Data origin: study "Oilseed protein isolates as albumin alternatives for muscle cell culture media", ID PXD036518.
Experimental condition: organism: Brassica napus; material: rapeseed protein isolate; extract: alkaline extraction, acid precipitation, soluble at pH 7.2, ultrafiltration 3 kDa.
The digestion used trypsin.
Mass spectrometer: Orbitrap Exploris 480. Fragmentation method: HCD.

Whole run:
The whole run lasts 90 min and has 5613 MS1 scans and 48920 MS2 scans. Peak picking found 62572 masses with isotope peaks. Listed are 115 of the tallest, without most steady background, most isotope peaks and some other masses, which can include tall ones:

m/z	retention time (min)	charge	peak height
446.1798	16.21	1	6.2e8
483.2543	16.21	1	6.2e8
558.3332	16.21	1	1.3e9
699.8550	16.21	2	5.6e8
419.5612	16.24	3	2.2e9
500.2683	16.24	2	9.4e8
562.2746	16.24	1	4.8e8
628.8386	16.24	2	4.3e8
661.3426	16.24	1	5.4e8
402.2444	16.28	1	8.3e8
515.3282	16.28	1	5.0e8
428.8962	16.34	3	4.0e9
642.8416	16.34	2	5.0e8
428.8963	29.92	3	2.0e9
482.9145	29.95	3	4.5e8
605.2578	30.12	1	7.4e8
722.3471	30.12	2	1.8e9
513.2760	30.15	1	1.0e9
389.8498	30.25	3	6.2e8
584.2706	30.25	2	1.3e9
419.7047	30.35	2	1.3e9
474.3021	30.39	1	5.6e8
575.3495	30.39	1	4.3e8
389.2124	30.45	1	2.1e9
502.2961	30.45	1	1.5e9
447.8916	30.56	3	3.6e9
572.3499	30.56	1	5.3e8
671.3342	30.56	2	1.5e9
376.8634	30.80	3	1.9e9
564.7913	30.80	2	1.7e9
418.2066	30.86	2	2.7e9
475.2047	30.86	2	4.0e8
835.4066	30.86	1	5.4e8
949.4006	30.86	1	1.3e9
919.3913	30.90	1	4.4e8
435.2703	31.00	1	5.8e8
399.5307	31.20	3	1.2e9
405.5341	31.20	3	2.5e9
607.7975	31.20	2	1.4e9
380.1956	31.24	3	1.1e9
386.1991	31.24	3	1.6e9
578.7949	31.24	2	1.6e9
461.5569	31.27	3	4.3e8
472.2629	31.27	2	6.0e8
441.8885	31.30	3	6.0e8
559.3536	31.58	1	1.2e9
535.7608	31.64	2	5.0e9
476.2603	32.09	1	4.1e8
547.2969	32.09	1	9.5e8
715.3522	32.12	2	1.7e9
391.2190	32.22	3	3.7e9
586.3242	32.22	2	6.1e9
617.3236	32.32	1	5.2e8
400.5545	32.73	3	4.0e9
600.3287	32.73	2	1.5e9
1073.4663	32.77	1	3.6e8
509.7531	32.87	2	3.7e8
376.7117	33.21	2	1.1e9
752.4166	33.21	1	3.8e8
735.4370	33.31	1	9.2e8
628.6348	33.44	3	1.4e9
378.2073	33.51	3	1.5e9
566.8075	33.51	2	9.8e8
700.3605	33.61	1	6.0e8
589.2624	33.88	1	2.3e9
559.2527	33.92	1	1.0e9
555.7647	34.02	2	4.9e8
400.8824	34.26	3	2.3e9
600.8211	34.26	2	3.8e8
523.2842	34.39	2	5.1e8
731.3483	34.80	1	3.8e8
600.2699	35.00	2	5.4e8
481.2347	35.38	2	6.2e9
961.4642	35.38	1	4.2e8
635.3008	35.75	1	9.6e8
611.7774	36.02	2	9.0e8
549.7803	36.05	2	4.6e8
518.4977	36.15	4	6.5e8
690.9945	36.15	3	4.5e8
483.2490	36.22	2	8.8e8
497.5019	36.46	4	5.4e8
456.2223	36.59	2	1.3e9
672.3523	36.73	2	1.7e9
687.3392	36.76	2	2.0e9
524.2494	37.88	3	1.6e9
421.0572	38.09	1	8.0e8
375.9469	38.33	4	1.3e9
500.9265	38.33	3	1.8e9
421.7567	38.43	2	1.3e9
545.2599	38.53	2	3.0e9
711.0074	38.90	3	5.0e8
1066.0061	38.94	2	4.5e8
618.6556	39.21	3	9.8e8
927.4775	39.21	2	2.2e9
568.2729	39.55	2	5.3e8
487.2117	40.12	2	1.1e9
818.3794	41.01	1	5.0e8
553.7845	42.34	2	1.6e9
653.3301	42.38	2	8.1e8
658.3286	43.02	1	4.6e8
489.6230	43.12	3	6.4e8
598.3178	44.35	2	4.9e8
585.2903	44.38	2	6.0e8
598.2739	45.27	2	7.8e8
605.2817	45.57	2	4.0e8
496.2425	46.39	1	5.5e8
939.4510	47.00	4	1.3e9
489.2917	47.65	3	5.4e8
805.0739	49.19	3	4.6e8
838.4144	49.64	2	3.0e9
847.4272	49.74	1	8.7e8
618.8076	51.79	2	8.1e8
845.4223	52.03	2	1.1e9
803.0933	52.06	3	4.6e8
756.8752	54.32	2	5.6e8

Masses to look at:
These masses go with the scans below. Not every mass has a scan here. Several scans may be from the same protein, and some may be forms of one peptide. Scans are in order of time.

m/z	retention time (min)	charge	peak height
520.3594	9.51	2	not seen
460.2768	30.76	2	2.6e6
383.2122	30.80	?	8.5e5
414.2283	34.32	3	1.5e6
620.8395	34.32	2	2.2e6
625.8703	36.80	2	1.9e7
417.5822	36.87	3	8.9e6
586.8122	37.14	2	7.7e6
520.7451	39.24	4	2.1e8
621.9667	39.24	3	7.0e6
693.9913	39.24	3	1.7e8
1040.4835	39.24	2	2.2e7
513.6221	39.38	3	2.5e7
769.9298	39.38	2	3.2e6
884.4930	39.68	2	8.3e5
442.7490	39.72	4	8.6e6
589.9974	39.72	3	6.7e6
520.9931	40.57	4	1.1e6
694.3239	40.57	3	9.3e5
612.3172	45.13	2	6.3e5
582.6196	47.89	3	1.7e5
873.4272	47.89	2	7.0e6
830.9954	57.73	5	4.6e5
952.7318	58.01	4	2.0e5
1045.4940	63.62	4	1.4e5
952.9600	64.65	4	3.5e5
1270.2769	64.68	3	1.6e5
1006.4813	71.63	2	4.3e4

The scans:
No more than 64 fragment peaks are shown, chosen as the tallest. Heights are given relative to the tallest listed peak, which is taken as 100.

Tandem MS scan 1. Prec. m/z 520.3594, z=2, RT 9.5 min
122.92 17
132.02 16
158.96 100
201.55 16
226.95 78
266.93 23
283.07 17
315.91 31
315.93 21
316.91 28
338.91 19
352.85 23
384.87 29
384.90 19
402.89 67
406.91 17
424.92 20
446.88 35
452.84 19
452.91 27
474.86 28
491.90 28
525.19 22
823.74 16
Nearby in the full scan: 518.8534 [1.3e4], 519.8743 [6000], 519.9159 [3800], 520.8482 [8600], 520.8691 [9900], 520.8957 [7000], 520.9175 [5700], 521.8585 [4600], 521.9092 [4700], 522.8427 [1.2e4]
Suggested sequence: no reliable match

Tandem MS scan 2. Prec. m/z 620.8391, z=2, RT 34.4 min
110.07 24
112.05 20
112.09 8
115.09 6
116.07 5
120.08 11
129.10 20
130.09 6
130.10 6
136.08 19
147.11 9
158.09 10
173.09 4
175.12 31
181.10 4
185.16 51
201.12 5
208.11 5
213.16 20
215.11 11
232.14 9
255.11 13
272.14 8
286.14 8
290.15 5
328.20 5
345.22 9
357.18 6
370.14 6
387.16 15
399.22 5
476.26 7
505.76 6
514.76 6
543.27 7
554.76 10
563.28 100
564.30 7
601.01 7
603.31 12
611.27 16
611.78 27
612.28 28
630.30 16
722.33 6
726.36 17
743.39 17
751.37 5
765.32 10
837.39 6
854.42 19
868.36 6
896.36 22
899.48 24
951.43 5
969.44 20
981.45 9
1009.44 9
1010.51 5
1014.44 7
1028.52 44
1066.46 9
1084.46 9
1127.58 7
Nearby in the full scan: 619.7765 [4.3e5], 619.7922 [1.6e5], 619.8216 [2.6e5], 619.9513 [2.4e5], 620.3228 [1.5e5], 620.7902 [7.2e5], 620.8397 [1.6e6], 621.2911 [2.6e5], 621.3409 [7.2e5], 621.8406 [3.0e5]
Suggested sequence: IVEGVISHQMK
Certainty: secure, 98%
Could also be: -
Fragment annotation:
110.07: imm H
129.10: y1-H2O
130.09: y1-NH3
147.11: y1
185.16: a2
213.16: b2
286.14: internal VEG
399.22: b4
505.76: y9-H2O++
514.76: y9++
543.27: y4
564.30: y10++
630.30: y5
726.36: y6-NH3
743.39: y6
899.48: y8
1010.51: y9-H2O
1028.52: y9
1127.58: y10

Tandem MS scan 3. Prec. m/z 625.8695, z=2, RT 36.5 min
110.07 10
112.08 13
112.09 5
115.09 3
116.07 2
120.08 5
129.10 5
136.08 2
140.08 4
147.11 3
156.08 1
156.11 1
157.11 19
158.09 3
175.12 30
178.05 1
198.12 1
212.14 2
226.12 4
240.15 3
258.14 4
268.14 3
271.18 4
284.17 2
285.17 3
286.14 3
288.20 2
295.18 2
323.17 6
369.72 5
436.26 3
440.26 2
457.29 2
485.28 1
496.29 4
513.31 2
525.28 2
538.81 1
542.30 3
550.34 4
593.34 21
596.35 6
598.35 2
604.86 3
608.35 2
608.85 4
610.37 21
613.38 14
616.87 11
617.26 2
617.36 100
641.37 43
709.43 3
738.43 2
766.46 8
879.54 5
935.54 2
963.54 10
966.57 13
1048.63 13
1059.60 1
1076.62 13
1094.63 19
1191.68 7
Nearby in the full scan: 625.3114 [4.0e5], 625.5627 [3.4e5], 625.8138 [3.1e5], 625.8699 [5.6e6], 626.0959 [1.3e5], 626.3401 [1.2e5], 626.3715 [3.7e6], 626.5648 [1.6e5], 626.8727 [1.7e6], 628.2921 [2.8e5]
Suggested sequence: RQSLGVPPQLR
Certainty: secure, 99%
Could also be: -
Fragment annotation:
112.09: imm R-NH3
157.11: y1-H2O
158.09: y1-NH3
175.12: y1
198.12: internal PQ-CO
226.12: internal PQ
258.14: internal SLG
268.14: b2-NH3
271.18: y2-NH3
285.17: b2
288.20: y2
323.17: internal PPQ
369.72: b7++
436.26: internal PPQL
457.29: a4
485.28: b4
496.29: y4-NH3
513.31: y4
525.28: b5-NH3
538.81: b10++
542.30: b5
593.34: y5-NH3
610.37: y5
613.38: a6
616.87: parent-H2O++
617.36: parent-NH3++
641.37: b6
709.43: y6
738.43: b7
766.46: y7
879.54: y8
935.54: a9
963.54: b9
966.57: y9
1048.63: a10
1059.60: b10-NH3
1076.62: b10
1094.63: y10

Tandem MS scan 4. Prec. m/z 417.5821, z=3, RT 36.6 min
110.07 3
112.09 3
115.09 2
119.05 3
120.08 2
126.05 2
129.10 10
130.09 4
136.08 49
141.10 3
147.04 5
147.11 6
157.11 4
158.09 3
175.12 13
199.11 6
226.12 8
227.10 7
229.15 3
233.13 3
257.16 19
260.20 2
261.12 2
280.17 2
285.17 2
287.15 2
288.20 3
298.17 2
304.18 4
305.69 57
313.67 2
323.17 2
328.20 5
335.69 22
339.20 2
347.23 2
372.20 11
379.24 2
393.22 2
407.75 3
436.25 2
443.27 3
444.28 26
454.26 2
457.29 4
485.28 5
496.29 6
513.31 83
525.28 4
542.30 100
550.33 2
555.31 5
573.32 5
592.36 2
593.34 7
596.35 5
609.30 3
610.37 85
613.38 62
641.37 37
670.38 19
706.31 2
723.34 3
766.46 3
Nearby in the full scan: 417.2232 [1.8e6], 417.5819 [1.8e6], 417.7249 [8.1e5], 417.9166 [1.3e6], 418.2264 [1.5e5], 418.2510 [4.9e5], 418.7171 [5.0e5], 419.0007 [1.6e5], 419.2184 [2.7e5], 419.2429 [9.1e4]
The same neutral mass as scan 3, in a different charge state and at about the same time. The peaks in common include that scan's b4, b5, b6, y1, y2, y4, y5 and y7.
Suggested sequence: RQSLGVPPQLR
Certainty: secure, 99%
Could also be: -
Fragment annotation:
112.09: imm R-NH3
157.11: y1-H2O
158.09: y1-NH3
175.12: y1
226.12: internal PQ
257.16: y4++
285.17: b2
288.20: y2
305.69: y5++
323.17: internal PPQ
339.20: internal PQL
372.20: b3
436.25: internal PPQL
457.29: a4
485.28: b4
496.29: y4-NH3
513.31: y4
525.28: b5-NH3
542.30: b5
593.34: y5-NH3
610.37: y5
613.38: a6
641.37: b6
766.46: y7

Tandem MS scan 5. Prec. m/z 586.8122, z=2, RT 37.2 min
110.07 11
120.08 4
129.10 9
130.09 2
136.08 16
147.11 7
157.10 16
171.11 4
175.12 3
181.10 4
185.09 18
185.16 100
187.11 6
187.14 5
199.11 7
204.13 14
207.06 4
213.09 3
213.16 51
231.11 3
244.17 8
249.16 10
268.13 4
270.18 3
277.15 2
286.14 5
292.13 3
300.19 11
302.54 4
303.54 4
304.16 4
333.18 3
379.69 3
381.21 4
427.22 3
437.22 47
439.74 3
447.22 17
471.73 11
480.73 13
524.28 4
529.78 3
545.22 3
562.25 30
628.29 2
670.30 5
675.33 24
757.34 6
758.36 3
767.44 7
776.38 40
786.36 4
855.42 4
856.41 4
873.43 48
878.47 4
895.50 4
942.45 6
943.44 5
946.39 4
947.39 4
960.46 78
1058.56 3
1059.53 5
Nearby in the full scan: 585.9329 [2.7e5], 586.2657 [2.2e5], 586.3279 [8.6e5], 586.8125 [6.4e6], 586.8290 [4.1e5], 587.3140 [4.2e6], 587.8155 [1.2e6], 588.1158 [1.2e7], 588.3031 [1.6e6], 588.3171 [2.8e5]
Suggested sequence: LVSPTIDNEGK
Certainty: secure, 99%
Could also be: -
Fragment annotation:
129.10: y1-H2O
130.09: y1-NH3
147.11: y1
157.10: internal SP-CO
171.11: internal PT-CO
181.10: internal PT-H2O
185.09: internal SP
185.16: a2
187.11: y2-NH3
199.11: internal PT
204.13: y2
213.16: b2
268.13: internal SPT-H2O
286.14: internal SPT
300.19: b3
333.18: y3
379.69: y7-H2O++
427.22: internal PTID
437.22: y8++
447.22: y4
471.73: y9-H2O++
480.73: y9++
545.22: y5-NH3
562.25: y5
670.30: internal PTIDNE
675.33: y6
758.36: y7-H2O
776.38: y7
855.42: y8-H2O
856.41: y8-NH3
873.43: y8
942.45: y9-H2O
943.44: y9-NH3
960.46: y9
1059.53: y10

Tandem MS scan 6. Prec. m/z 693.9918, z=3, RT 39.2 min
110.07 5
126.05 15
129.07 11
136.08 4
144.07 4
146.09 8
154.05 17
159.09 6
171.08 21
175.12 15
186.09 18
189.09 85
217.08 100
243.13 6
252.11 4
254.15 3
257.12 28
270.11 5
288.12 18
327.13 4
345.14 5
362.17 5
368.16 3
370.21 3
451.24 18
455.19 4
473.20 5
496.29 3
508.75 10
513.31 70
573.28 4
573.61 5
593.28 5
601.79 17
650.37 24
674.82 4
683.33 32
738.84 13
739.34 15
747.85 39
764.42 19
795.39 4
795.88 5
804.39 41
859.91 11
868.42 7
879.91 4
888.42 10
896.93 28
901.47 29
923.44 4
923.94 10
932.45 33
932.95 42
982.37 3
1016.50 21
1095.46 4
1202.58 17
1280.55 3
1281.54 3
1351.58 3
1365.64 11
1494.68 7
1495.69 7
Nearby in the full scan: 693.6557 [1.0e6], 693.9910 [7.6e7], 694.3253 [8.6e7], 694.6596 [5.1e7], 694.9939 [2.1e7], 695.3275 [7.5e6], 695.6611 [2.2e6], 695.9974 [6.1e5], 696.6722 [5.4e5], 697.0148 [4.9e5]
Suggested sequence: SEAGQIEYWDHNHPQIR
Certainty: secure, 99%
Could also be: -
Fragment annotation:
110.07: imm H
129.07: internal AG
136.08: imm Y
159.09: imm W
175.12: y1
186.09: internal GQ
189.09: a2
217.08: b2
243.13: internal IE
252.11: internal HN
257.12: internal AGQ
270.11: b3-H2O
288.12: b3
327.13: b4-H2O
345.14: b4
370.21: internal AGQI
451.24: y7++
455.19: b5-H2O
473.20: b5
496.29: y4-NH3
508.75: y8++
513.31: y4
593.28: y9-NH3++
601.79: y9++
650.37: y5
674.82: y10-NH3++
683.33: y10++
738.84: y11-H2O++
739.34: y11-H2O++ 13C
747.85: y11++
764.42: y6
795.39: y12-H2O++
795.88: y12-NH3++
804.39: y12++
859.91: y13-NH3++
868.42: y13++
888.42: y14-NH3++
896.93: y14++
901.47: y7
923.44: y15-H2O++
923.94: y15-NH3++
932.45: y15++
932.95: y15++ 13C
1016.50: y8
1202.58: y9
1365.64: y10
1494.68: y11
1495.69: y11 13C

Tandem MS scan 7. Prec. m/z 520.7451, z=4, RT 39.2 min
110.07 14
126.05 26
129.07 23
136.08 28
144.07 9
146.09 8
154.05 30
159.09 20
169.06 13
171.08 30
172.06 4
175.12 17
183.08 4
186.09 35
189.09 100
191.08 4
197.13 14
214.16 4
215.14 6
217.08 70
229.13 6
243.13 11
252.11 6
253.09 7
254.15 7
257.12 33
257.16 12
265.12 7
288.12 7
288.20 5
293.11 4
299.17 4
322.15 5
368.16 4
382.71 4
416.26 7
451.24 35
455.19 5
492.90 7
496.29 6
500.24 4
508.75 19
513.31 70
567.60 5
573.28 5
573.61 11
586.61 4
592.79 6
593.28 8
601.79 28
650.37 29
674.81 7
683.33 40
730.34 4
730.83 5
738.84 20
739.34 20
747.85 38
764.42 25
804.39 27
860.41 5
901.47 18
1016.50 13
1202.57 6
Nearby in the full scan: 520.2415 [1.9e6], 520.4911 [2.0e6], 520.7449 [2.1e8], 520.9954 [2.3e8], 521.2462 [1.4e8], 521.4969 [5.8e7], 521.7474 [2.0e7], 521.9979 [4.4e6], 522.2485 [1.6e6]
The same neutral mass as scan 6, in a different charge state and at about the same time. Shared peaks include that scan's y7++, y8, y8++, y9, y9++, y10++, y11++ and y12++.
Suggested sequence: SEAGQIEYWDHNHPQIR
Certainty: secure, 99%
Could also be: -
Fragment annotation:
110.07: imm H
129.07: internal AG
136.08: imm Y
159.09: imm W
175.12: y1
186.09: internal GQ
189.09: a2
215.14: internal IE-CO
217.08: b2
243.13: internal IE
252.11: internal HN
253.09: internal DH
257.12: internal AGQ
257.16: y4++
265.12: internal EY-CO
288.12: b3
288.20: y2
293.11: internal EY
299.17: internal GQI
382.71: y6++
416.26: y3
451.24: y7++
455.19: b5-H2O
496.29: y4-NH3
500.24: y8-NH3++
508.75: y8++
513.31: y4
592.79: y9-H2O++
593.28: y9-NH3++
601.79: y9++
650.37: y5
674.81: y10-NH3++
683.33: y10++
738.84: y11-H2O++
739.34: y11-H2O++ 13C
747.85: y11++
764.42: y6
804.39: y12++
901.47: y7
1016.50: y8
1202.57: y9

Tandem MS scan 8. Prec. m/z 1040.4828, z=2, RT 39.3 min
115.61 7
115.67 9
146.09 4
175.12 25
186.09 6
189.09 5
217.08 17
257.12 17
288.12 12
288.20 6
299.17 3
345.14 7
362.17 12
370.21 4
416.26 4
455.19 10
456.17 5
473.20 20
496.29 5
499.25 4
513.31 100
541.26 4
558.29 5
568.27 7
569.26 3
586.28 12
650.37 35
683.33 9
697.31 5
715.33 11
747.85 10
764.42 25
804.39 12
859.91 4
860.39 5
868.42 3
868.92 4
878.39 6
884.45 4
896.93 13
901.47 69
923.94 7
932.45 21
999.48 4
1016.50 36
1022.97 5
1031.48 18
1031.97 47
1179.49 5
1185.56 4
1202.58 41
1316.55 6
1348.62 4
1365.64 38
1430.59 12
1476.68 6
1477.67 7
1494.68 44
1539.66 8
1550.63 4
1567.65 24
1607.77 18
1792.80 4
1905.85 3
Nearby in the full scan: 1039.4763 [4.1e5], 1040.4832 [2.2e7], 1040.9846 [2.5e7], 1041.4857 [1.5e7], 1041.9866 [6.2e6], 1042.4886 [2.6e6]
Same neutral mass as scan 7, at another charge and at about the same time. Recurring here: that scan's y5, y6, y7, y8, y9, y10++, y11++ and y12++.
Suggested sequence: SEAGQIEYWDHNHPQIR
Certainty: secure, 99%
Could also be: -
Fragment annotation:
175.12: y1
186.09: internal GQ
189.09: a2
217.08: b2
257.12: internal AGQ
288.12: b3
288.20: y2
299.17: internal GQI
345.14: b4
370.21: internal AGQI
416.26: y3
455.19: b5-H2O
456.17: b5-NH3
473.20: b5
496.29: y4-NH3
513.31: y4
558.29: a6
568.27: b6-H2O
569.26: b6-NH3
586.28: b6
650.37: y5
683.33: y10++
697.31: b7-H2O
715.33: b7
747.85: y11++
764.42: y6
804.39: y12++
859.91: y13-NH3++
868.42: y13++
868.92: y13++ 13C
878.39: b8
884.45: y7-NH3
896.93: y14++
901.47: y7
923.94: y15-NH3++
932.45: y15++
999.48: y8-NH3
1016.50: y8
1031.48: parent-H2O++
1031.97: parent-NH3++
1179.49: b10
1185.56: y9-NH3
1202.58: y9
1316.55: b11
1348.62: y10-NH3
1365.64: y10
1430.59: b12
1476.68: y11-H2O
1477.67: y11-NH3
1494.68: y11
1539.66: a13
1550.63: b13-NH3
1567.65: b13
1607.77: y12
1905.85: b16

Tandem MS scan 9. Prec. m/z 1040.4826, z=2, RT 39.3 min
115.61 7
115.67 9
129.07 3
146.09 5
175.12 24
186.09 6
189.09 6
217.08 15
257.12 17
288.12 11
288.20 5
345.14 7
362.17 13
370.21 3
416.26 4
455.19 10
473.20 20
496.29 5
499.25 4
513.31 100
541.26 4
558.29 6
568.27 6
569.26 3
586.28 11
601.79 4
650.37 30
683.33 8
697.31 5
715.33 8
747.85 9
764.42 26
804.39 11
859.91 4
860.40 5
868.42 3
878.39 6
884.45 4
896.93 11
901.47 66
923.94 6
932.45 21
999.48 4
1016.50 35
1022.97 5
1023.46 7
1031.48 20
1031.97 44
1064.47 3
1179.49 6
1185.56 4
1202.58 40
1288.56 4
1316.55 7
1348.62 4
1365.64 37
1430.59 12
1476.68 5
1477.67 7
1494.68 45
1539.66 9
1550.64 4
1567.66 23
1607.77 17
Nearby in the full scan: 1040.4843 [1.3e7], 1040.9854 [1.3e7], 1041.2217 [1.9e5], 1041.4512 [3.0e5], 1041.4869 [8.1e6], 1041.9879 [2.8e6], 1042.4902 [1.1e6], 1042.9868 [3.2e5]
Same precursor as scan 8 and at about the same time. Shared peaks include scan 8's y10++, y11, y11++, y12, y12++, y13++, y14++ and y15++.
Suggested sequence: SEAGQIEYWDHNHPQIR
Certainty: secure, 99%
Could also be: -
Fragment annotation:
129.07: internal AG
175.12: y1
186.09: internal GQ
189.09: a2
217.08: b2
257.12: internal AGQ
288.12: b3
288.20: y2
345.14: b4
370.21: internal AGQI
416.26: y3
455.19: b5-H2O
473.20: b5
496.29: y4-NH3
513.31: y4
558.29: a6
568.27: b6-H2O
569.26: b6-NH3
586.28: b6
601.79: y9++
650.37: y5
683.33: y10++
697.31: b7-H2O
715.33: b7
747.85: y11++
764.42: y6
804.39: y12++
859.91: y13-NH3++
868.42: y13++
878.39: b8
884.45: y7-NH3
896.93: y14++
901.47: y7
923.94: y15-NH3++
932.45: y15++
999.48: y8-NH3
1016.50: y8
1031.48: parent-H2O++
1031.97: parent-NH3++
1064.47: b9
1179.49: b10
1185.56: y9-NH3
1202.58: y9
1288.56: a11
1316.55: b11
1348.62: y10-NH3
1365.64: y10
1430.59: b12
1476.68: y11-H2O
1477.67: y11-NH3
1494.68: y11
1539.66: a13
1550.64: b13-NH3
1567.66: b13
1607.77: y12

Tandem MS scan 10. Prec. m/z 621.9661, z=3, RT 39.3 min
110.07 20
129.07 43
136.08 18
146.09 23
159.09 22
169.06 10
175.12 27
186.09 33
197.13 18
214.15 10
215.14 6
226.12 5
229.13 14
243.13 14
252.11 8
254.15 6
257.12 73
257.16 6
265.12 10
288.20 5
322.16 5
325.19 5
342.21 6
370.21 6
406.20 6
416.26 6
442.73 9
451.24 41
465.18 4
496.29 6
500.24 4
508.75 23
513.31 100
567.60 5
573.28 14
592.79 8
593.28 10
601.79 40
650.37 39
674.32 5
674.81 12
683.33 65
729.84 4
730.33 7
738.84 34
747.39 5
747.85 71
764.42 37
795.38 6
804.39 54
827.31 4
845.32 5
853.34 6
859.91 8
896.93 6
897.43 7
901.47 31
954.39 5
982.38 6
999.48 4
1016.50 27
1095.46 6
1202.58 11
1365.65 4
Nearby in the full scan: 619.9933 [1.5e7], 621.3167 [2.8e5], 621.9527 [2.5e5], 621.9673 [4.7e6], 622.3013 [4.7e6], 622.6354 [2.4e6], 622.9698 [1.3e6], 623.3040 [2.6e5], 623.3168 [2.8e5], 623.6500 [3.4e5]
Against scan 9, the neutral mass is about 216.07 Da lighter. The two peak together, so the shorter may have broken off the longer in the ion source. Recurring here: that scan's y8, y9, y9++, y10, y10++, y11++, y12++ and y14++. Shifted by that mass: scan 9's b4 to 129.07 (b2 here), b5 to 257.12 (b3 here), b6 to 370.21 (b4 here).
Suggested sequence: AGQIEYWDHNHPQIR
Certainty: secure, 99%
Could also be: -
Fragment annotation:
110.07: imm H
129.07: b2
136.08: imm Y
159.09: imm W
175.12: y1
186.09: internal GQ
215.14: internal IE-CO
226.12: internal PQ
229.13: a3
243.13: internal IE
252.11: internal HN
257.12: b3
257.16: y4++
288.20: y2
342.21: a4
370.21: b4
406.20: internal IEY
416.26: y3
442.73: y7-NH3++
451.24: y7++
465.18: internal YWD
496.29: y4-NH3
500.24: y8-NH3++
508.75: y8++
513.31: y4
592.79: y9-H2O++
593.28: y9-NH3++
601.79: y9++
650.37: y5
674.32: y10-H2O++
674.81: y10-NH3++
683.33: y10++
738.84: y11-H2O++
747.39: y6-NH3
747.85: y11++
764.42: y6
795.38: y12-H2O++
804.39: y12++
859.91: y13-NH3++
896.93: y14++
897.43: y14++ 13C
901.47: y7
999.48: y8-NH3
1016.50: y8
1202.58: y9
1365.65: y10

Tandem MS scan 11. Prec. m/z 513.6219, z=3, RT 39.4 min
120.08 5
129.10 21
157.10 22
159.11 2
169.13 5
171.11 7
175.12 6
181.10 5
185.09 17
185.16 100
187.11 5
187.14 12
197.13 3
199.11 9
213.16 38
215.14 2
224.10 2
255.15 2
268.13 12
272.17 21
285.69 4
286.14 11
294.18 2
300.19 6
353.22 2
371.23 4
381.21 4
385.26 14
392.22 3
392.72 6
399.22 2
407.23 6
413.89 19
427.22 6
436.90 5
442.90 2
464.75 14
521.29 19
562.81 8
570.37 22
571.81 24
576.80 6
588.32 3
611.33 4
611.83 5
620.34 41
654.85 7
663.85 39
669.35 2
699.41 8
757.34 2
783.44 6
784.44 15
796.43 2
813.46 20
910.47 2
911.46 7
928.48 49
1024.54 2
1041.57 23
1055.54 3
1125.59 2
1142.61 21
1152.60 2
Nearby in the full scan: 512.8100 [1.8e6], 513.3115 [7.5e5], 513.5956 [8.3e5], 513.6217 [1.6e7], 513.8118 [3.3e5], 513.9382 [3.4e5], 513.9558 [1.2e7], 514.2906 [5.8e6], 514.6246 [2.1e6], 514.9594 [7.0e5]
Relative to scan 5, the neutral mass is about 366.23 Da heavier. Recurring here: that scan's b2 and b3. Shifted by that mass: that scan's y2 to 570.37 (y5 here), y3 to 699.41 (y6 here), y4 to 813.46 (y7 here), y5 to 928.48 (y8 here), y6 to 1041.57 (y9 here).
Suggested sequence: LVSPTIDNEGKLPR
Certainty: secure, 99%
Could also be: -
Fragment annotation:
157.10: internal SP-CO
159.11: internal VS-CO
171.11: internal PT-CO
175.12: y1
181.10: internal PT-H2O
185.09: internal SP
185.16: a2
187.11: internal VS
187.14: internal TI-CO
197.13: internal TI-H2O
199.11: internal PT
213.16: b2
215.14: internal TI
255.15: y2-NH3
268.13: internal SPT-H2O
272.17: y2
285.69: y5++
286.14: internal SPT
300.19: b3
385.26: y3
399.22: internal SPTI
407.23: y7++
413.89: y11+++
427.22: internal PTID
442.90: y12+++
464.75: y8++
521.29: y9++
562.81: y10-H2O++
570.37: y5
571.81: y10++
611.33: y11-H2O++
611.83: y11-NH3++
620.34: y11++
654.85: y12-H2O++
663.85: y12++
699.41: y6
796.43: y7-NH3
813.46: y7
910.47: y8-H2O
911.46: y8-NH3
928.48: y8
1024.54: y9-NH3
1041.57: y9
1125.59: y10-NH3
1142.61: y10

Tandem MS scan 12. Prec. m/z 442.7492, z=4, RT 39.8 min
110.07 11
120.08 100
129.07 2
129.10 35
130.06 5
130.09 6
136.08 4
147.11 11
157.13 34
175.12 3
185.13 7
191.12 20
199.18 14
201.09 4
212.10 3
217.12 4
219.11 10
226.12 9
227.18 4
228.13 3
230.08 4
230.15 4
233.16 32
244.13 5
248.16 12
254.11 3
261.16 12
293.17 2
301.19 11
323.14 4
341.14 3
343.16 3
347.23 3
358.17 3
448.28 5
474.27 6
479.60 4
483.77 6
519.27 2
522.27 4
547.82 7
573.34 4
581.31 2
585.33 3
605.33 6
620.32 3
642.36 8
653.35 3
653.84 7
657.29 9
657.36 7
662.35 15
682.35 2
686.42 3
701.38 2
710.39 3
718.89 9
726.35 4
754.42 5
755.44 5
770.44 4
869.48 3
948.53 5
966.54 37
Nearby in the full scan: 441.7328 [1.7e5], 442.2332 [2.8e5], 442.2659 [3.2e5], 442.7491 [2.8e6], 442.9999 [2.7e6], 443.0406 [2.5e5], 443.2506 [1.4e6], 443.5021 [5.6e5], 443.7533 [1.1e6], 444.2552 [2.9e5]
Suggested sequence: LFALNDKPNLGHTVTK
Certainty: secure, 99%
Could also be: -
Fragment annotation:
110.07: imm H
120.08: imm F
129.10: y1-H2O
130.09: y1-NH3
147.11: y1
157.13: internal AL-CO
185.13: internal AL
191.12: internal FA-CO
212.10: internal PN
219.11: internal FA
228.13: internal LN
230.08: internal ND
230.15: y2-H2O
233.16: a2
244.13: internal DK
248.16: y2
261.16: b2
293.17: y5++
343.16: internal LND
347.23: y3
358.17: internal NDK
448.28: y4
479.60: y13+++
483.77: y9++
519.27: internal PNLGH
547.82: y10++
585.33: y5
605.33: y11++
620.32: internal PNLGHT
642.36: y6
653.35: y12-H2O++
653.84: y12-NH3++
662.35: y12++
710.39: y13-NH3++
718.89: y13++
754.42: y14++
755.44: y7
869.48: y8
948.53: y9-H2O
966.54: y9

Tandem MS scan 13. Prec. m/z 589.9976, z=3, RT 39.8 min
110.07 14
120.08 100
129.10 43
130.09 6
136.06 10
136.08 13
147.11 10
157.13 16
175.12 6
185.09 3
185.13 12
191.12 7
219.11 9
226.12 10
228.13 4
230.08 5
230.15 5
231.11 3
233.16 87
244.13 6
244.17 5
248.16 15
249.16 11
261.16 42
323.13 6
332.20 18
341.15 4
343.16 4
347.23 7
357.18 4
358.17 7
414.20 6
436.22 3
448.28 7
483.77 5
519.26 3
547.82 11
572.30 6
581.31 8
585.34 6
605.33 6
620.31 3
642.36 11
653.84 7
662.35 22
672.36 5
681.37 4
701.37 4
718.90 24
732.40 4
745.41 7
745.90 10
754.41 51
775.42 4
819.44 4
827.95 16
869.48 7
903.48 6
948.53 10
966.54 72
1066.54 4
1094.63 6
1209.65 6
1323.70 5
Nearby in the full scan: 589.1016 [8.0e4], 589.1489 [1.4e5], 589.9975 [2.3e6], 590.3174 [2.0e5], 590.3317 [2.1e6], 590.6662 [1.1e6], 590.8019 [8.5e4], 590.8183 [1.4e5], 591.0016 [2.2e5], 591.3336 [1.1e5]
The same neutral mass as scan 12, in a different charge state and at about the same time. The peaks in common include that scan's y8, y9, y9++, y10++, y11++, y12++, y13++ and y14++.
Suggested sequence: LFALNDKPNLGHTVTK
Certainty: secure, 99%
Could also be: -
Fragment annotation:
110.07: imm H
120.08: imm F
129.10: y1-H2O
130.09: y1-NH3
147.11: y1
157.13: internal AL-CO
185.13: internal AL
191.12: internal FA-CO
219.11: internal FA
228.13: internal LN
230.08: internal ND
230.15: y2-H2O
233.16: a2
244.13: internal DK
248.16: y2
261.16: b2
332.20: b3
343.16: internal LND
347.23: y3
358.17: internal NDK
414.20: internal ALND
448.28: y4
483.77: y9++
519.26: internal PNLGH
547.82: y10++
585.34: y5
605.33: y11++
620.31: internal PNLGHT
642.36: y6
653.84: y12-NH3++
662.35: y12++
718.90: y13++
745.41: y14-H2O++
745.90: y14-NH3++
754.41: y14++
819.44: y15-NH3++
827.95: y15++
869.48: y8
948.53: y9-H2O
966.54: y9
1094.63: y10
1209.65: y11
1323.70: y12

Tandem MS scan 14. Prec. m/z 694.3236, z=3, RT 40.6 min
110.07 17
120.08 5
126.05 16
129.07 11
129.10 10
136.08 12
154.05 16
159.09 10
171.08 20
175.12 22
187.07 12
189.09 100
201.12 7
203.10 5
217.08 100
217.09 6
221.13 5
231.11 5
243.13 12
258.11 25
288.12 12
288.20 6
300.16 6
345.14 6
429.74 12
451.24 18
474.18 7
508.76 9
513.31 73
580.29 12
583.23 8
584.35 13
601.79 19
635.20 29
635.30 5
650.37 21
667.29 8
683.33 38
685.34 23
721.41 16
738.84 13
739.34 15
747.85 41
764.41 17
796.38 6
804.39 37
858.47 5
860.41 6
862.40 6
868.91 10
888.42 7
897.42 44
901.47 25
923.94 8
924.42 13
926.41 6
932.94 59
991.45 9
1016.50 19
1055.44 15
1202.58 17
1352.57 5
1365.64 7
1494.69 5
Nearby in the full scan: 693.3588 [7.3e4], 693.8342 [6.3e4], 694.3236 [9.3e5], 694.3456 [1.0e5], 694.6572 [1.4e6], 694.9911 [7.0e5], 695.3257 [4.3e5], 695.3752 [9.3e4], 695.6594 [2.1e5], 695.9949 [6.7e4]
Relative to scan 6, this peptide measures about 1.00 Da heavier. The peaks in common include scan 6's y8++, y9, y9++, y10, y10++, y11, y11++ and y12++. Moved by the same mass, divided by the ion's charge: that scan's b5 to 474.18, y13++ to 868.91, y14++ to 897.42, y15++ to 932.94.
Suggested sequence: SEAGQ(+0.98)IEYWDHNHPQIR
Certainty: secure, 99%
Could also be: -
Fragment annotation:
110.07: imm H
129.07: internal AG
136.08: imm Y
159.09: imm W
175.12: y1
187.07: internal GQ(+0.98)
189.09: a2
217.08: b2
243.13: internal Q(+0.98)I
258.11: internal EAG
288.12: b3
288.20: y2
300.16: internal GQ(+0.98)I
345.14: b4
451.24: y7++
474.18: b5
508.76: y8++
513.31: y4
601.79: y9++
650.37: y5
683.33: y10++
738.84: y11-H2O++
739.34: y11-NH3++
747.85: y11++
764.41: y6
804.39: y12++
868.91: y13++
888.42: y14-H2O++
897.42: y14++
901.47: y7
923.94: y15-H2O++
924.42: y15-NH3++
932.94: y15++
1016.50: y8
1202.58: y9
1365.64: y10
1494.69: y11

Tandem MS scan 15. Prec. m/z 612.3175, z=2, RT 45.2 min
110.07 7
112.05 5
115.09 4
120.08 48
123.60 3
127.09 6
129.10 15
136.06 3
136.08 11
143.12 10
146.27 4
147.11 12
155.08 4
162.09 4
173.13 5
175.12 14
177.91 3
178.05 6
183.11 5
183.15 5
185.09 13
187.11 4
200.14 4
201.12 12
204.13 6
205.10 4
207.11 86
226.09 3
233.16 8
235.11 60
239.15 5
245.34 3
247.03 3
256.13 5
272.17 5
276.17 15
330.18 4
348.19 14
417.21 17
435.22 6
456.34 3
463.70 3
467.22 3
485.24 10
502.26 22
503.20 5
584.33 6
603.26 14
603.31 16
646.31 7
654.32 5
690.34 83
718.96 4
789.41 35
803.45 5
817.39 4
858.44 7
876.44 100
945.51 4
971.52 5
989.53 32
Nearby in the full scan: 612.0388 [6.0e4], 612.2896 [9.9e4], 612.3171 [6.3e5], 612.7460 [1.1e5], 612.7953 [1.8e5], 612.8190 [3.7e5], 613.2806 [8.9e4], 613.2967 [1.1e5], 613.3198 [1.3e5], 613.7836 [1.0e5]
Suggested sequence: SFLSVSTPETR
Certainty: secure, 99%
Could also be: -
Fragment annotation:
120.08: imm F
173.13: internal LS-CO
175.12: y1
183.11: internal LS-H2O
187.11: internal SV
201.12: internal LS
207.11: a2
235.11: b2
276.17: y2
330.18: b3-H2O
348.19: b3
417.21: b4-H2O
435.22: b4
485.24: y4-NH3
502.26: y4
603.31: y5
690.34: y6
789.41: y7
858.44: y8-H2O
876.44: y8
971.52: y9-H2O
989.53: y9

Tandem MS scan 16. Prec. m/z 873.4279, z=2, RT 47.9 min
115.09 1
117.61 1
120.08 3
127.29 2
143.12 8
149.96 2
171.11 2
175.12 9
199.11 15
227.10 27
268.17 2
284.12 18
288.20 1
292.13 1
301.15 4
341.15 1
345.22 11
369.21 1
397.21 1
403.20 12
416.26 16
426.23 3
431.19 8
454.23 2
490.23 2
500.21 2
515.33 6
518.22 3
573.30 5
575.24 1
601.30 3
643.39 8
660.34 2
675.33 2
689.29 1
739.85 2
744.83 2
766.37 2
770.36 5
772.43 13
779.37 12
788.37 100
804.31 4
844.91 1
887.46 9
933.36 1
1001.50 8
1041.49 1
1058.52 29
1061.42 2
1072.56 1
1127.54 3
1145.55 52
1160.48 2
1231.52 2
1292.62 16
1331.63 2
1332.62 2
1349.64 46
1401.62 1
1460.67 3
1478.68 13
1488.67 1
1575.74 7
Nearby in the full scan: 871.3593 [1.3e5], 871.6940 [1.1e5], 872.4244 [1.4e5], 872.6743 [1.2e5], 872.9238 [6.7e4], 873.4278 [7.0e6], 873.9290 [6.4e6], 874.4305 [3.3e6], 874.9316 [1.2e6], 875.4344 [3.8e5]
Suggested sequence: GLPEGFSGNDEQVAGIR
Certainty: secure, 99%
Could also be: -
Fragment annotation:
120.08: imm F
143.12: a2
171.11: b2
175.12: y1
199.11: internal PE-CO
227.10: internal PE
268.17: b3
284.12: internal PEG
288.20: y2
292.13: internal GFS
345.22: y3
369.21: a4
397.21: b4
416.26: y4
426.23: a5
431.19: internal PEGF
454.23: b5
515.33: y5
518.22: internal PEGFS
573.30: a6
575.24: internal PEGFSG
601.30: b6
643.39: y6
675.33: y13++
739.85: y14++
772.43: y7
779.37: y15-H2O++
788.37: y15++
844.91: y16++
887.46: y8
1001.50: y9
1041.49: y10-NH3
1058.52: y10
1127.54: y11-H2O
1145.55: y11
1231.52: b12
1292.62: y12
1331.63: y13-H2O
1332.62: y13-NH3
1349.64: y13
1401.62: b14
1460.67: y14-H2O
1478.68: y14
1575.74: y15

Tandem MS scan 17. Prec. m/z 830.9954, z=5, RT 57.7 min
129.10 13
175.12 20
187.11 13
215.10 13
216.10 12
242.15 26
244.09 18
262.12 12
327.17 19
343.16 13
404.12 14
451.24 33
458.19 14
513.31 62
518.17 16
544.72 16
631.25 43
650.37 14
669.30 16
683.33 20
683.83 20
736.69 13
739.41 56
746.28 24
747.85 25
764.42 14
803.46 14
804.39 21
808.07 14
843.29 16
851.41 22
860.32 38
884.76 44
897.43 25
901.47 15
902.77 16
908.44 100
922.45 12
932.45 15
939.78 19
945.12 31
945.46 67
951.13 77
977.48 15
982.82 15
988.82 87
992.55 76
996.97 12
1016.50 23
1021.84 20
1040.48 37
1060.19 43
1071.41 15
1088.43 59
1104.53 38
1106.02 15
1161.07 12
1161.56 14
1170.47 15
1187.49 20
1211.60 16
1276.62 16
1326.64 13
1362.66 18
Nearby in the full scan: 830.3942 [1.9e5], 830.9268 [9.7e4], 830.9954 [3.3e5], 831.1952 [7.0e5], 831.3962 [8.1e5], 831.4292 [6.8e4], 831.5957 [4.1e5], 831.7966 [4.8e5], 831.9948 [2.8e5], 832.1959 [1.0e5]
Compared with scan 6, this peptide measures about 2070.99 Da heavier. Shared peaks include scan 6's y6, y7, y7++, y8, y10++, y11++, y12++ and y15++.
Suggested sequence: NEC(+57.02)NLDNLDVLQATETIKSEAGQIEYWDHNHPQIR
Certainty: secure, 99%
Could also be: -
Fragment annotation:
175.12: y1
187.11: internal DV-CO
215.10: internal DV
216.10: a2
242.15: internal LQ
244.09: b2
343.16: internal NLD
404.12: b3
451.24: y7++
458.19: internal DNLD
513.31: y4
518.17: b4
631.25: b5
650.37: y5
683.33: y10++
683.83: y10++ 13C
736.69: y18+++
746.28: b6
747.85: y11++
764.42: y6
804.39: y12++
808.07: y20+++
843.29: b7-NH3
860.32: b7
884.76: y22+++
901.47: y7
908.44: y23+++
932.45: y15++
951.13: y24+++
988.82: y25+++
996.97: y16++
1016.50: y8
1021.84: y26+++
1040.48: y17++
1060.19: y27+++
1071.41: b9-NH3
1088.43: b9
1104.53: y18++
1161.07: y19++
1170.47: b10-NH3
1187.49: b10
1211.60: y20++
1326.64: y22++
Looks chimeric with: GGFLFM(+15.99)PGVPEPIQR (2+), giving b3 262.12, b6 669.30, y6 739.41, b9 922.45, y9 992.55

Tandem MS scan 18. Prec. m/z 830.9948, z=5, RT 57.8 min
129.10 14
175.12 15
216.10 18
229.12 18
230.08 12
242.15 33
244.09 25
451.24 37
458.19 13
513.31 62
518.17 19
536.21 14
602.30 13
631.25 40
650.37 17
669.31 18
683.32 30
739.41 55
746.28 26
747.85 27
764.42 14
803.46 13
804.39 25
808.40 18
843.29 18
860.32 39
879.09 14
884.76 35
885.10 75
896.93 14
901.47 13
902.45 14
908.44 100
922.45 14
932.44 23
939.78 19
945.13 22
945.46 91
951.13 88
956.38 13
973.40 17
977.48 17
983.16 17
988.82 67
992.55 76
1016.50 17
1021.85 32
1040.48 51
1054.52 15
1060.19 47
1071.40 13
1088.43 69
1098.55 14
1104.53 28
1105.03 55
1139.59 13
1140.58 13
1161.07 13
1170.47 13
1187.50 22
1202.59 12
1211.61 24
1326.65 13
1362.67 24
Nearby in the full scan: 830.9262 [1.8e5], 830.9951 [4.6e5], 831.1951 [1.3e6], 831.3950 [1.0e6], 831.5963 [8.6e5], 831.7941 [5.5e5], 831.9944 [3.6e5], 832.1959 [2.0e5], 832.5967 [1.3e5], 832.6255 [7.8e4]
Same precursor as scan 17 and at about the same time. Recurring here: scan 17's y20++, y22++, y22+++, y23+++, y24+++, y25+++, y26+++ and y27+++.
Suggested sequence: NEC(+57.02)NLDNLDVLQATETIKSEAGQIEYWDHNHPQIR
Certainty: secure, 99%
Could also be: -
Fragment annotation:
175.12: y1
216.10: a2
229.12: internal LD
230.08: internal DN
242.15: internal LQ
244.09: b2
451.24: y7++
458.19: internal DNLD
513.31: y4
518.17: b4
631.25: b5
650.37: y5
683.32: y10++
746.28: b6
747.85: y11++
764.42: y6
804.39: y12++
843.29: b7-NH3
860.32: b7
884.76: y22+++
885.10: y22+++ 13C
896.93: y14++
901.47: y7
908.44: y23+++
932.44: y15++
951.13: y24+++
956.38: b8-NH3
973.40: b8
988.82: y25+++
1016.50: y8
1021.85: y26+++
1040.48: y17++
1060.19: y27+++
1071.40: b9-NH3
1088.43: b9
1104.53: y18++
1105.03: y18++ 13C
1161.07: y19++
1170.47: b10-NH3
1187.50: b10
1202.59: y9
1211.61: y20++
1326.65: y22++
Looks chimeric with: GGFLFM(+15.99)PGVPEPIQR (2+), giving b6 669.31, y6 739.41, b9 922.45, y9 992.55, y10 1139.59

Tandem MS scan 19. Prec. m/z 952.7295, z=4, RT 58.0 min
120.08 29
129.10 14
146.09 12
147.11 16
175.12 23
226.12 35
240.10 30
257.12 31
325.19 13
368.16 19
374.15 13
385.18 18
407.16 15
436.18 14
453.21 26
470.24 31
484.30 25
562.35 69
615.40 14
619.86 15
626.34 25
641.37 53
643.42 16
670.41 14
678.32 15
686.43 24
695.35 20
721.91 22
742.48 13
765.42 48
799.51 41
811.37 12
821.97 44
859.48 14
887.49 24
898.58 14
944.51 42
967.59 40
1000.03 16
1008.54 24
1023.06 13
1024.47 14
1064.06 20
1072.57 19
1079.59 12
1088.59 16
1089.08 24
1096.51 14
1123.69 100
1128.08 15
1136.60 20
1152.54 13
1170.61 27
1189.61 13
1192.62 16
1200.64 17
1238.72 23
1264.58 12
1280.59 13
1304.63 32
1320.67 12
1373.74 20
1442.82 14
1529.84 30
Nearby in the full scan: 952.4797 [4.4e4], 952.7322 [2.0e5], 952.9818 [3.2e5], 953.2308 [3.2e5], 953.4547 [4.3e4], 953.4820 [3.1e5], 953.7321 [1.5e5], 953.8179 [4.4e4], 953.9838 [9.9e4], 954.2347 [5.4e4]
Suggested sequence: LAGNNPQGGFGGPQQQQPQQNM(+15.99)LNGFDPQVLAQALK isolated at M+1
Certainty: uncertain, 45%
Could also be: LAGNNPQGGFGGPQQQQPQQNM(+15.99)LN(+0.98)GFDPQVLAQALK (outside chance, 5%)
A deamidated peptide is hard to tell from a heavier isotope of the unmodified one.
Fragment annotation, assuming the first:
120.08: imm F
129.10: y1-H2O
147.11: y1
453.21: b5-NH3
470.24: b5
484.30: y9++
643.42: y6
678.32: b7-NH3
695.35: b7
742.48: y7
967.59: y9
1192.62: y21++
1320.67: y23++

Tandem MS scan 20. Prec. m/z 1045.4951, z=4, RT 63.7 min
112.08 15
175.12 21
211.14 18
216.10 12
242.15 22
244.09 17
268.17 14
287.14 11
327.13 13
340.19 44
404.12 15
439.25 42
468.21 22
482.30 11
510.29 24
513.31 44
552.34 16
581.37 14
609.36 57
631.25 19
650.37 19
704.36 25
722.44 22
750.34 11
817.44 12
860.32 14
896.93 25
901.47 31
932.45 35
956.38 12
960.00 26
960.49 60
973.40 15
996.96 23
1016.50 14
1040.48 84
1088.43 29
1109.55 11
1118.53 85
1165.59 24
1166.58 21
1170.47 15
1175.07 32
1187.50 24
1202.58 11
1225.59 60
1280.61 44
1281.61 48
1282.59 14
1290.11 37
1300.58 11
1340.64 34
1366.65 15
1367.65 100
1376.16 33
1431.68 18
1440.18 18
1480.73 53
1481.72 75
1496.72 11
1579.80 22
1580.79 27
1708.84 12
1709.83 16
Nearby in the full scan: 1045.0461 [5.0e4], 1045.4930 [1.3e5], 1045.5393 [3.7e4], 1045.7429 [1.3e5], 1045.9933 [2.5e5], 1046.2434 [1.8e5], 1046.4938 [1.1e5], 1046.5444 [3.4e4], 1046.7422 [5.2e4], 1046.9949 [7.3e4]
Relative to scan 17, the neutral mass is about 28.01 Da heavier. Shared peaks include scan 17's y1, y4, y5, y7, y8, y15++, y16++ and y17++. Shifted by that mass, divided by the ion's charge: that scan's y18++ to 1118.53, y19++ to 1175.07, y20++ to 1225.59, y22++ to 1340.64.
Suggested sequence: NEC(+57.02)NLDNLDVLQATETIK(+27.99)SEAGQIEYWDHNHPQIR
Certainty: probable, 90%
Could also be: -
Fragment annotation:
175.12: y1
216.10: a2
242.15: internal LQ
244.09: b2
404.12: b3
513.31: y4
631.25: b5
650.37: y5
860.32: b7
896.93: y14++
901.47: y7
932.45: y15++
956.38: b8-NH3
973.40: b8
996.96: y16++
1016.50: y8
1040.48: y17++
1088.43: b9
1118.53: y18++
1170.47: b10-NH3
1175.07: y19++
1187.50: b10
1202.58: y9
1225.59: y20++
1281.61: y21-NH3++
1290.11: y21++
1300.58: b11
1340.64: y22++
1367.65: y23-NH3++
1376.16: y23++
1431.68: y24-NH3++
1440.18: y24++
1496.72: y25++
1708.84: y29-NH3++

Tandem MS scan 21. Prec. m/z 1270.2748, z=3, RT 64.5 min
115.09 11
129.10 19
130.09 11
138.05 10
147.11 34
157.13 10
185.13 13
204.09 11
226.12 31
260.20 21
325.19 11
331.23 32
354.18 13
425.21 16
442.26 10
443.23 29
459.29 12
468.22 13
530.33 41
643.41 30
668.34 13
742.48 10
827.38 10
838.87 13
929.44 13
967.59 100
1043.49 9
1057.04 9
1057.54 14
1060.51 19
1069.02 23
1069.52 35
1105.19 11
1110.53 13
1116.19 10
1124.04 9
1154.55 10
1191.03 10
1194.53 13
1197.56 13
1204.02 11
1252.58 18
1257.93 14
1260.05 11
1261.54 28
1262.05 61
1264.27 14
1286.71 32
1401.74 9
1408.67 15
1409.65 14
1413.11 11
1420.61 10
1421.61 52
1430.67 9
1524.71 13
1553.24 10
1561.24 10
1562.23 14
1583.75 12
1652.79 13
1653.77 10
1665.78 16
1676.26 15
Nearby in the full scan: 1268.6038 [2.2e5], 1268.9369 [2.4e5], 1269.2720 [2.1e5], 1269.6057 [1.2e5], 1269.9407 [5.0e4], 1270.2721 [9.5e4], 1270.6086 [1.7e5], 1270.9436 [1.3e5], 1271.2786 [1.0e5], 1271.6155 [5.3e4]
Suggested sequence: LAGN(+0.98)NPQGGFGGPQQQQPQQNM(+15.99)LN(+0.98)GFDPQVLAQALK
Certainty: outside chance, 15%
Could also be: LAGNN(+0.98)PQGGFGGPQQQQPQQNM(+15.99)LN(+0.98)GFDPQVLAQALK (outside chance, 15%); LAGNNPQGGFGGPQQQQPQQN(+0.98)M(+15.99)LN(+0.98)GFDPQVLAQALK (outside chance, 10%); LAGN(+0.98)NP(+15.99)QGGFGGPQQQQPQQNMLN(+0.98)GFDPQVLAQALK (outside chance, 5%)
The fragments leave the site open.
Fragment annotation, assuming the first:
129.10: y1-H2O
130.09: y1-NH3
147.11: y1
157.13: a2
185.13: b2
260.20: y2
325.19: internal PQV
331.23: y3
354.18: internal PQQ
442.26: y4-NH3
459.29: y4
468.22: internal PQQN
530.33: y5
643.41: y6
742.48: y7
967.59: y9
1264.27: parent-H2O+++
1286.71: y12
1401.74: y13

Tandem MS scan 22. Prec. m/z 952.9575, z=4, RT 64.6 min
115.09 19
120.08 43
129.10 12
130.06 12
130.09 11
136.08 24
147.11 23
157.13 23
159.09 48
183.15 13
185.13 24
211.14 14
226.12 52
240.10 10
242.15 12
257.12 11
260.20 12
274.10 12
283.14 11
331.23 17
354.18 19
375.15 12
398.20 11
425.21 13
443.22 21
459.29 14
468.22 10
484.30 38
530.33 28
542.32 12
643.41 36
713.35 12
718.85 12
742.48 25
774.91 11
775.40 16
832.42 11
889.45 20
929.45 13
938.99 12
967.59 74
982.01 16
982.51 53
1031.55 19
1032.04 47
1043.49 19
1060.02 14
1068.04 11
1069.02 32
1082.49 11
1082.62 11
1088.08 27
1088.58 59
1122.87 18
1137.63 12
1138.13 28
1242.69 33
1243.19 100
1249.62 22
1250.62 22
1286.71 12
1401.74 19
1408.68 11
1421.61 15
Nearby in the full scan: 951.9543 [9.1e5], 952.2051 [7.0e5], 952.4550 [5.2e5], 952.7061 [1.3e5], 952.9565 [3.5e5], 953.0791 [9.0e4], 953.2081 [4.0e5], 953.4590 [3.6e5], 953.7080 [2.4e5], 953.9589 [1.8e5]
Suggested sequence: LAGN(+0.98)NPQGGFGGPQQQQPQQNM(+15.99)LN(+0.98)GFDPQVLAQALK
Certainty: outside chance, 15%
Could also be: LAGNN(+0.98)PQGGFGGPQQQQPQQNM(+15.99)LN(+0.98)GFDPQVLAQALK (outside chance, 10%); LAGNNPQGGFGGPQQQQPQQN(+0.98)M(+15.99)LN(+0.98)GFDPQVLAQALK (outside chance, 10%); LAGNNP(+15.99)QGGFGGPQQQQPQQN(+0.98)MLN(+0.98)GFDPQVLAQALK (outside chance, 5%)
The fragments leave the site open.
Fragment annotation, assuming the first:
120.08: imm F
129.10: y1-H2O
130.09: y1-NH3
147.11: y1
157.13: a2
185.13: b2
242.15: b3
260.20: y2
283.14: internal PQG
331.23: y3
354.18: internal PQQ
459.29: y4
468.22: internal PQQN
484.30: y9++
530.33: y5
643.41: y6
742.48: y7
967.59: y9
1082.62: y10
1286.71: y12
1401.74: y13

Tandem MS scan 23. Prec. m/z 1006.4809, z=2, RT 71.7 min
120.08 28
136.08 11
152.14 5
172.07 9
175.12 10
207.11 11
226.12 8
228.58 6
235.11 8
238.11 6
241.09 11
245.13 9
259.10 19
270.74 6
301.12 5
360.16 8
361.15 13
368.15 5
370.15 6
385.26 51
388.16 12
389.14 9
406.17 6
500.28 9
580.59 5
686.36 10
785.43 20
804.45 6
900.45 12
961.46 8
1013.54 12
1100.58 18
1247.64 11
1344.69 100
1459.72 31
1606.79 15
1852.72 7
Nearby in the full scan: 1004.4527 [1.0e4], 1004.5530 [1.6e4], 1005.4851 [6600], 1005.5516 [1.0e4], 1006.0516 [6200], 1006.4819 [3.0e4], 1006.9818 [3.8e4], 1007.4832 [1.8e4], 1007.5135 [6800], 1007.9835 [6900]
Suggested sequence: GNSFFDPFSLDVWDPLR
Certainty: secure, 99%
Could also be: -
Fragment annotation:
120.08: imm F
172.07: b2
175.12: y1
207.11: internal SF-CO
235.11: internal SF
241.09: b3-H2O
245.13: internal PF
259.10: b3
385.26: y3
388.16: b4-H2O
389.14: b4-NH3
406.17: b4
500.28: y4
686.36: y5
785.43: y6
900.45: y7
1013.54: y8
1100.58: y9
1247.64: y10
1344.69: y11
1459.72: y12
1606.79: y13

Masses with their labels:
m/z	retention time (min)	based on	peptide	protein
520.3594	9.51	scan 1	no label	-
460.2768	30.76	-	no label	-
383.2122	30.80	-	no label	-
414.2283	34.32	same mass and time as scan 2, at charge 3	IVEGVISHQMK	Peptidase M24 domain-containing protein (A0ABQ8C6C2)
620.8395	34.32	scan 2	IVEGVISHQMK	Peptidase M24 domain-containing protein (A0ABQ8C6C2)
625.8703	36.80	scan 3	RQSLGVPPQLR	11S globulin (A0A078FMU9)
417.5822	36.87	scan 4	RQSLGVPPQLR	11S globulin (A0A078FMU9)
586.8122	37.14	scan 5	LVSPTIDNEGK	BnaCnng03920D protein (A0A078FAQ7)
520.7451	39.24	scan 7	SEAGQIEYWDHNHPQIR	a variant or close relative of 11S globulin (A0A078FMU9)
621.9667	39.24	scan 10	AGQIEYWDHNHPQIR	a variant or close relative of 11S globulin (A0A078FMU9)
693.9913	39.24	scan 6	SEAGQIEYWDHNHPQIR	a variant or close relative of 11S globulin (A0A078FMU9)
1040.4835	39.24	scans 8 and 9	SEAGQIEYWDHNHPQIR	a variant or close relative of 11S globulin (A0A078FMU9)
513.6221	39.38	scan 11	LVSPTIDNEGKLPR	BnaCnng03920D protein (A0A078FAQ7)
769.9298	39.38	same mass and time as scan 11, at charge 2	LVSPTIDNEGKLPR	BnaCnng03920D protein (A0A078FAQ7)
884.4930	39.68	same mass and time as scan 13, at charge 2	LFALNDKPNLGHTVTK	BnaCnng03920D protein (A0A078FAQ7)
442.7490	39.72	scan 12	LFALNDKPNLGHTVTK	BnaCnng03920D protein (A0A078FAQ7)
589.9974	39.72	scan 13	LFALNDKPNLGHTVTK	BnaCnng03920D protein (A0A078FAQ7)
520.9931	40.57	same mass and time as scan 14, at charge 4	SEAGQ(+0.98)IEYWDHNHPQIR	a variant or close relative of 11S globulin (A0A078FMU9)
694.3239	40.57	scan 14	SEAGQ(+0.98)IEYWDHNHPQIR	a variant or close relative of 11S globulin (A0A078FMU9)
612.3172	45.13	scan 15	SFLSVSTPETR	Peptidase M24 domain-containing protein (A0ABQ8C6C2)
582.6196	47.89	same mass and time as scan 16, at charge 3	GLPEGFSGNDEQVAGIR	BnaCnng03920D protein (A0A078FAQ7)
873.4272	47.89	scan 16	GLPEGFSGNDEQVAGIR	BnaCnng03920D protein (A0A078FAQ7)
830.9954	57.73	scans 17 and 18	NEC(+57.02)NLDNLDVLQATETIKSEAGQIEYWDHNHPQIR	a variant or close relative of 11S globulin (A0A078FMU9)
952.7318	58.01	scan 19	LAGNNPQGGFGGPQQQQPQQNM(+15.99)LNGFDPQVLAQALK isolated at M+1 (only a guess)	a variant or close relative of 11S globulin (A0A078FMU9), if the peptide is right
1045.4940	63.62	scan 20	NEC(+57.02)NLDNLDVLQATETIK(+27.99)SEAGQIEYWDHNHPQIR	a variant or close relative of 11S globulin (A0A078FMU9)
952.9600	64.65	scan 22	LAGN(+0.98)NPQGGFGGPQQQQPQQNM(+15.99)LN(+0.98)GFDPQVLAQALK (only a guess)	a variant or close relative of 11S globulin (A0A078FMU9), if the peptide is right
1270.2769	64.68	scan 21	LAGN(+0.98)NPQGGFGGPQQQQPQQNM(+15.99)LN(+0.98)GFDPQVLAQALK (only a guess)	a variant or close relative of 11S globulin (A0A078FMU9), if the peptide is right
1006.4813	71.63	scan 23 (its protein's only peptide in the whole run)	GNSFFDPFSLDVWDPLR	hypothetical protein (A0A078IQJ7) (rests on one peptide)

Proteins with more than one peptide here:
- Scans 2 and 15: 2 peptides of Peptidase M24 domain-containing protein (HID58_035207, A0ABQ8C6C2). These scans cover residues 599-609 and 618-628 of its 810 residues.
- Scans 3, 4, 6, 7, 8, 9, 10, 14, 17, 18 and 20: 4 peptides of 11S globulin (BnaA08g13680D, A0A078FMU9) or of its close relatives. Scans 19, 21 and 22 may belong here too.
- Scans 5, 11, 12, 13 and 16: 4 peptides of BnaCnng03920D protein (BnaCnng03920D, A0A078FAQ7). These scans cover residues 8-21, 83-99 and 126-141 of its 162 residues.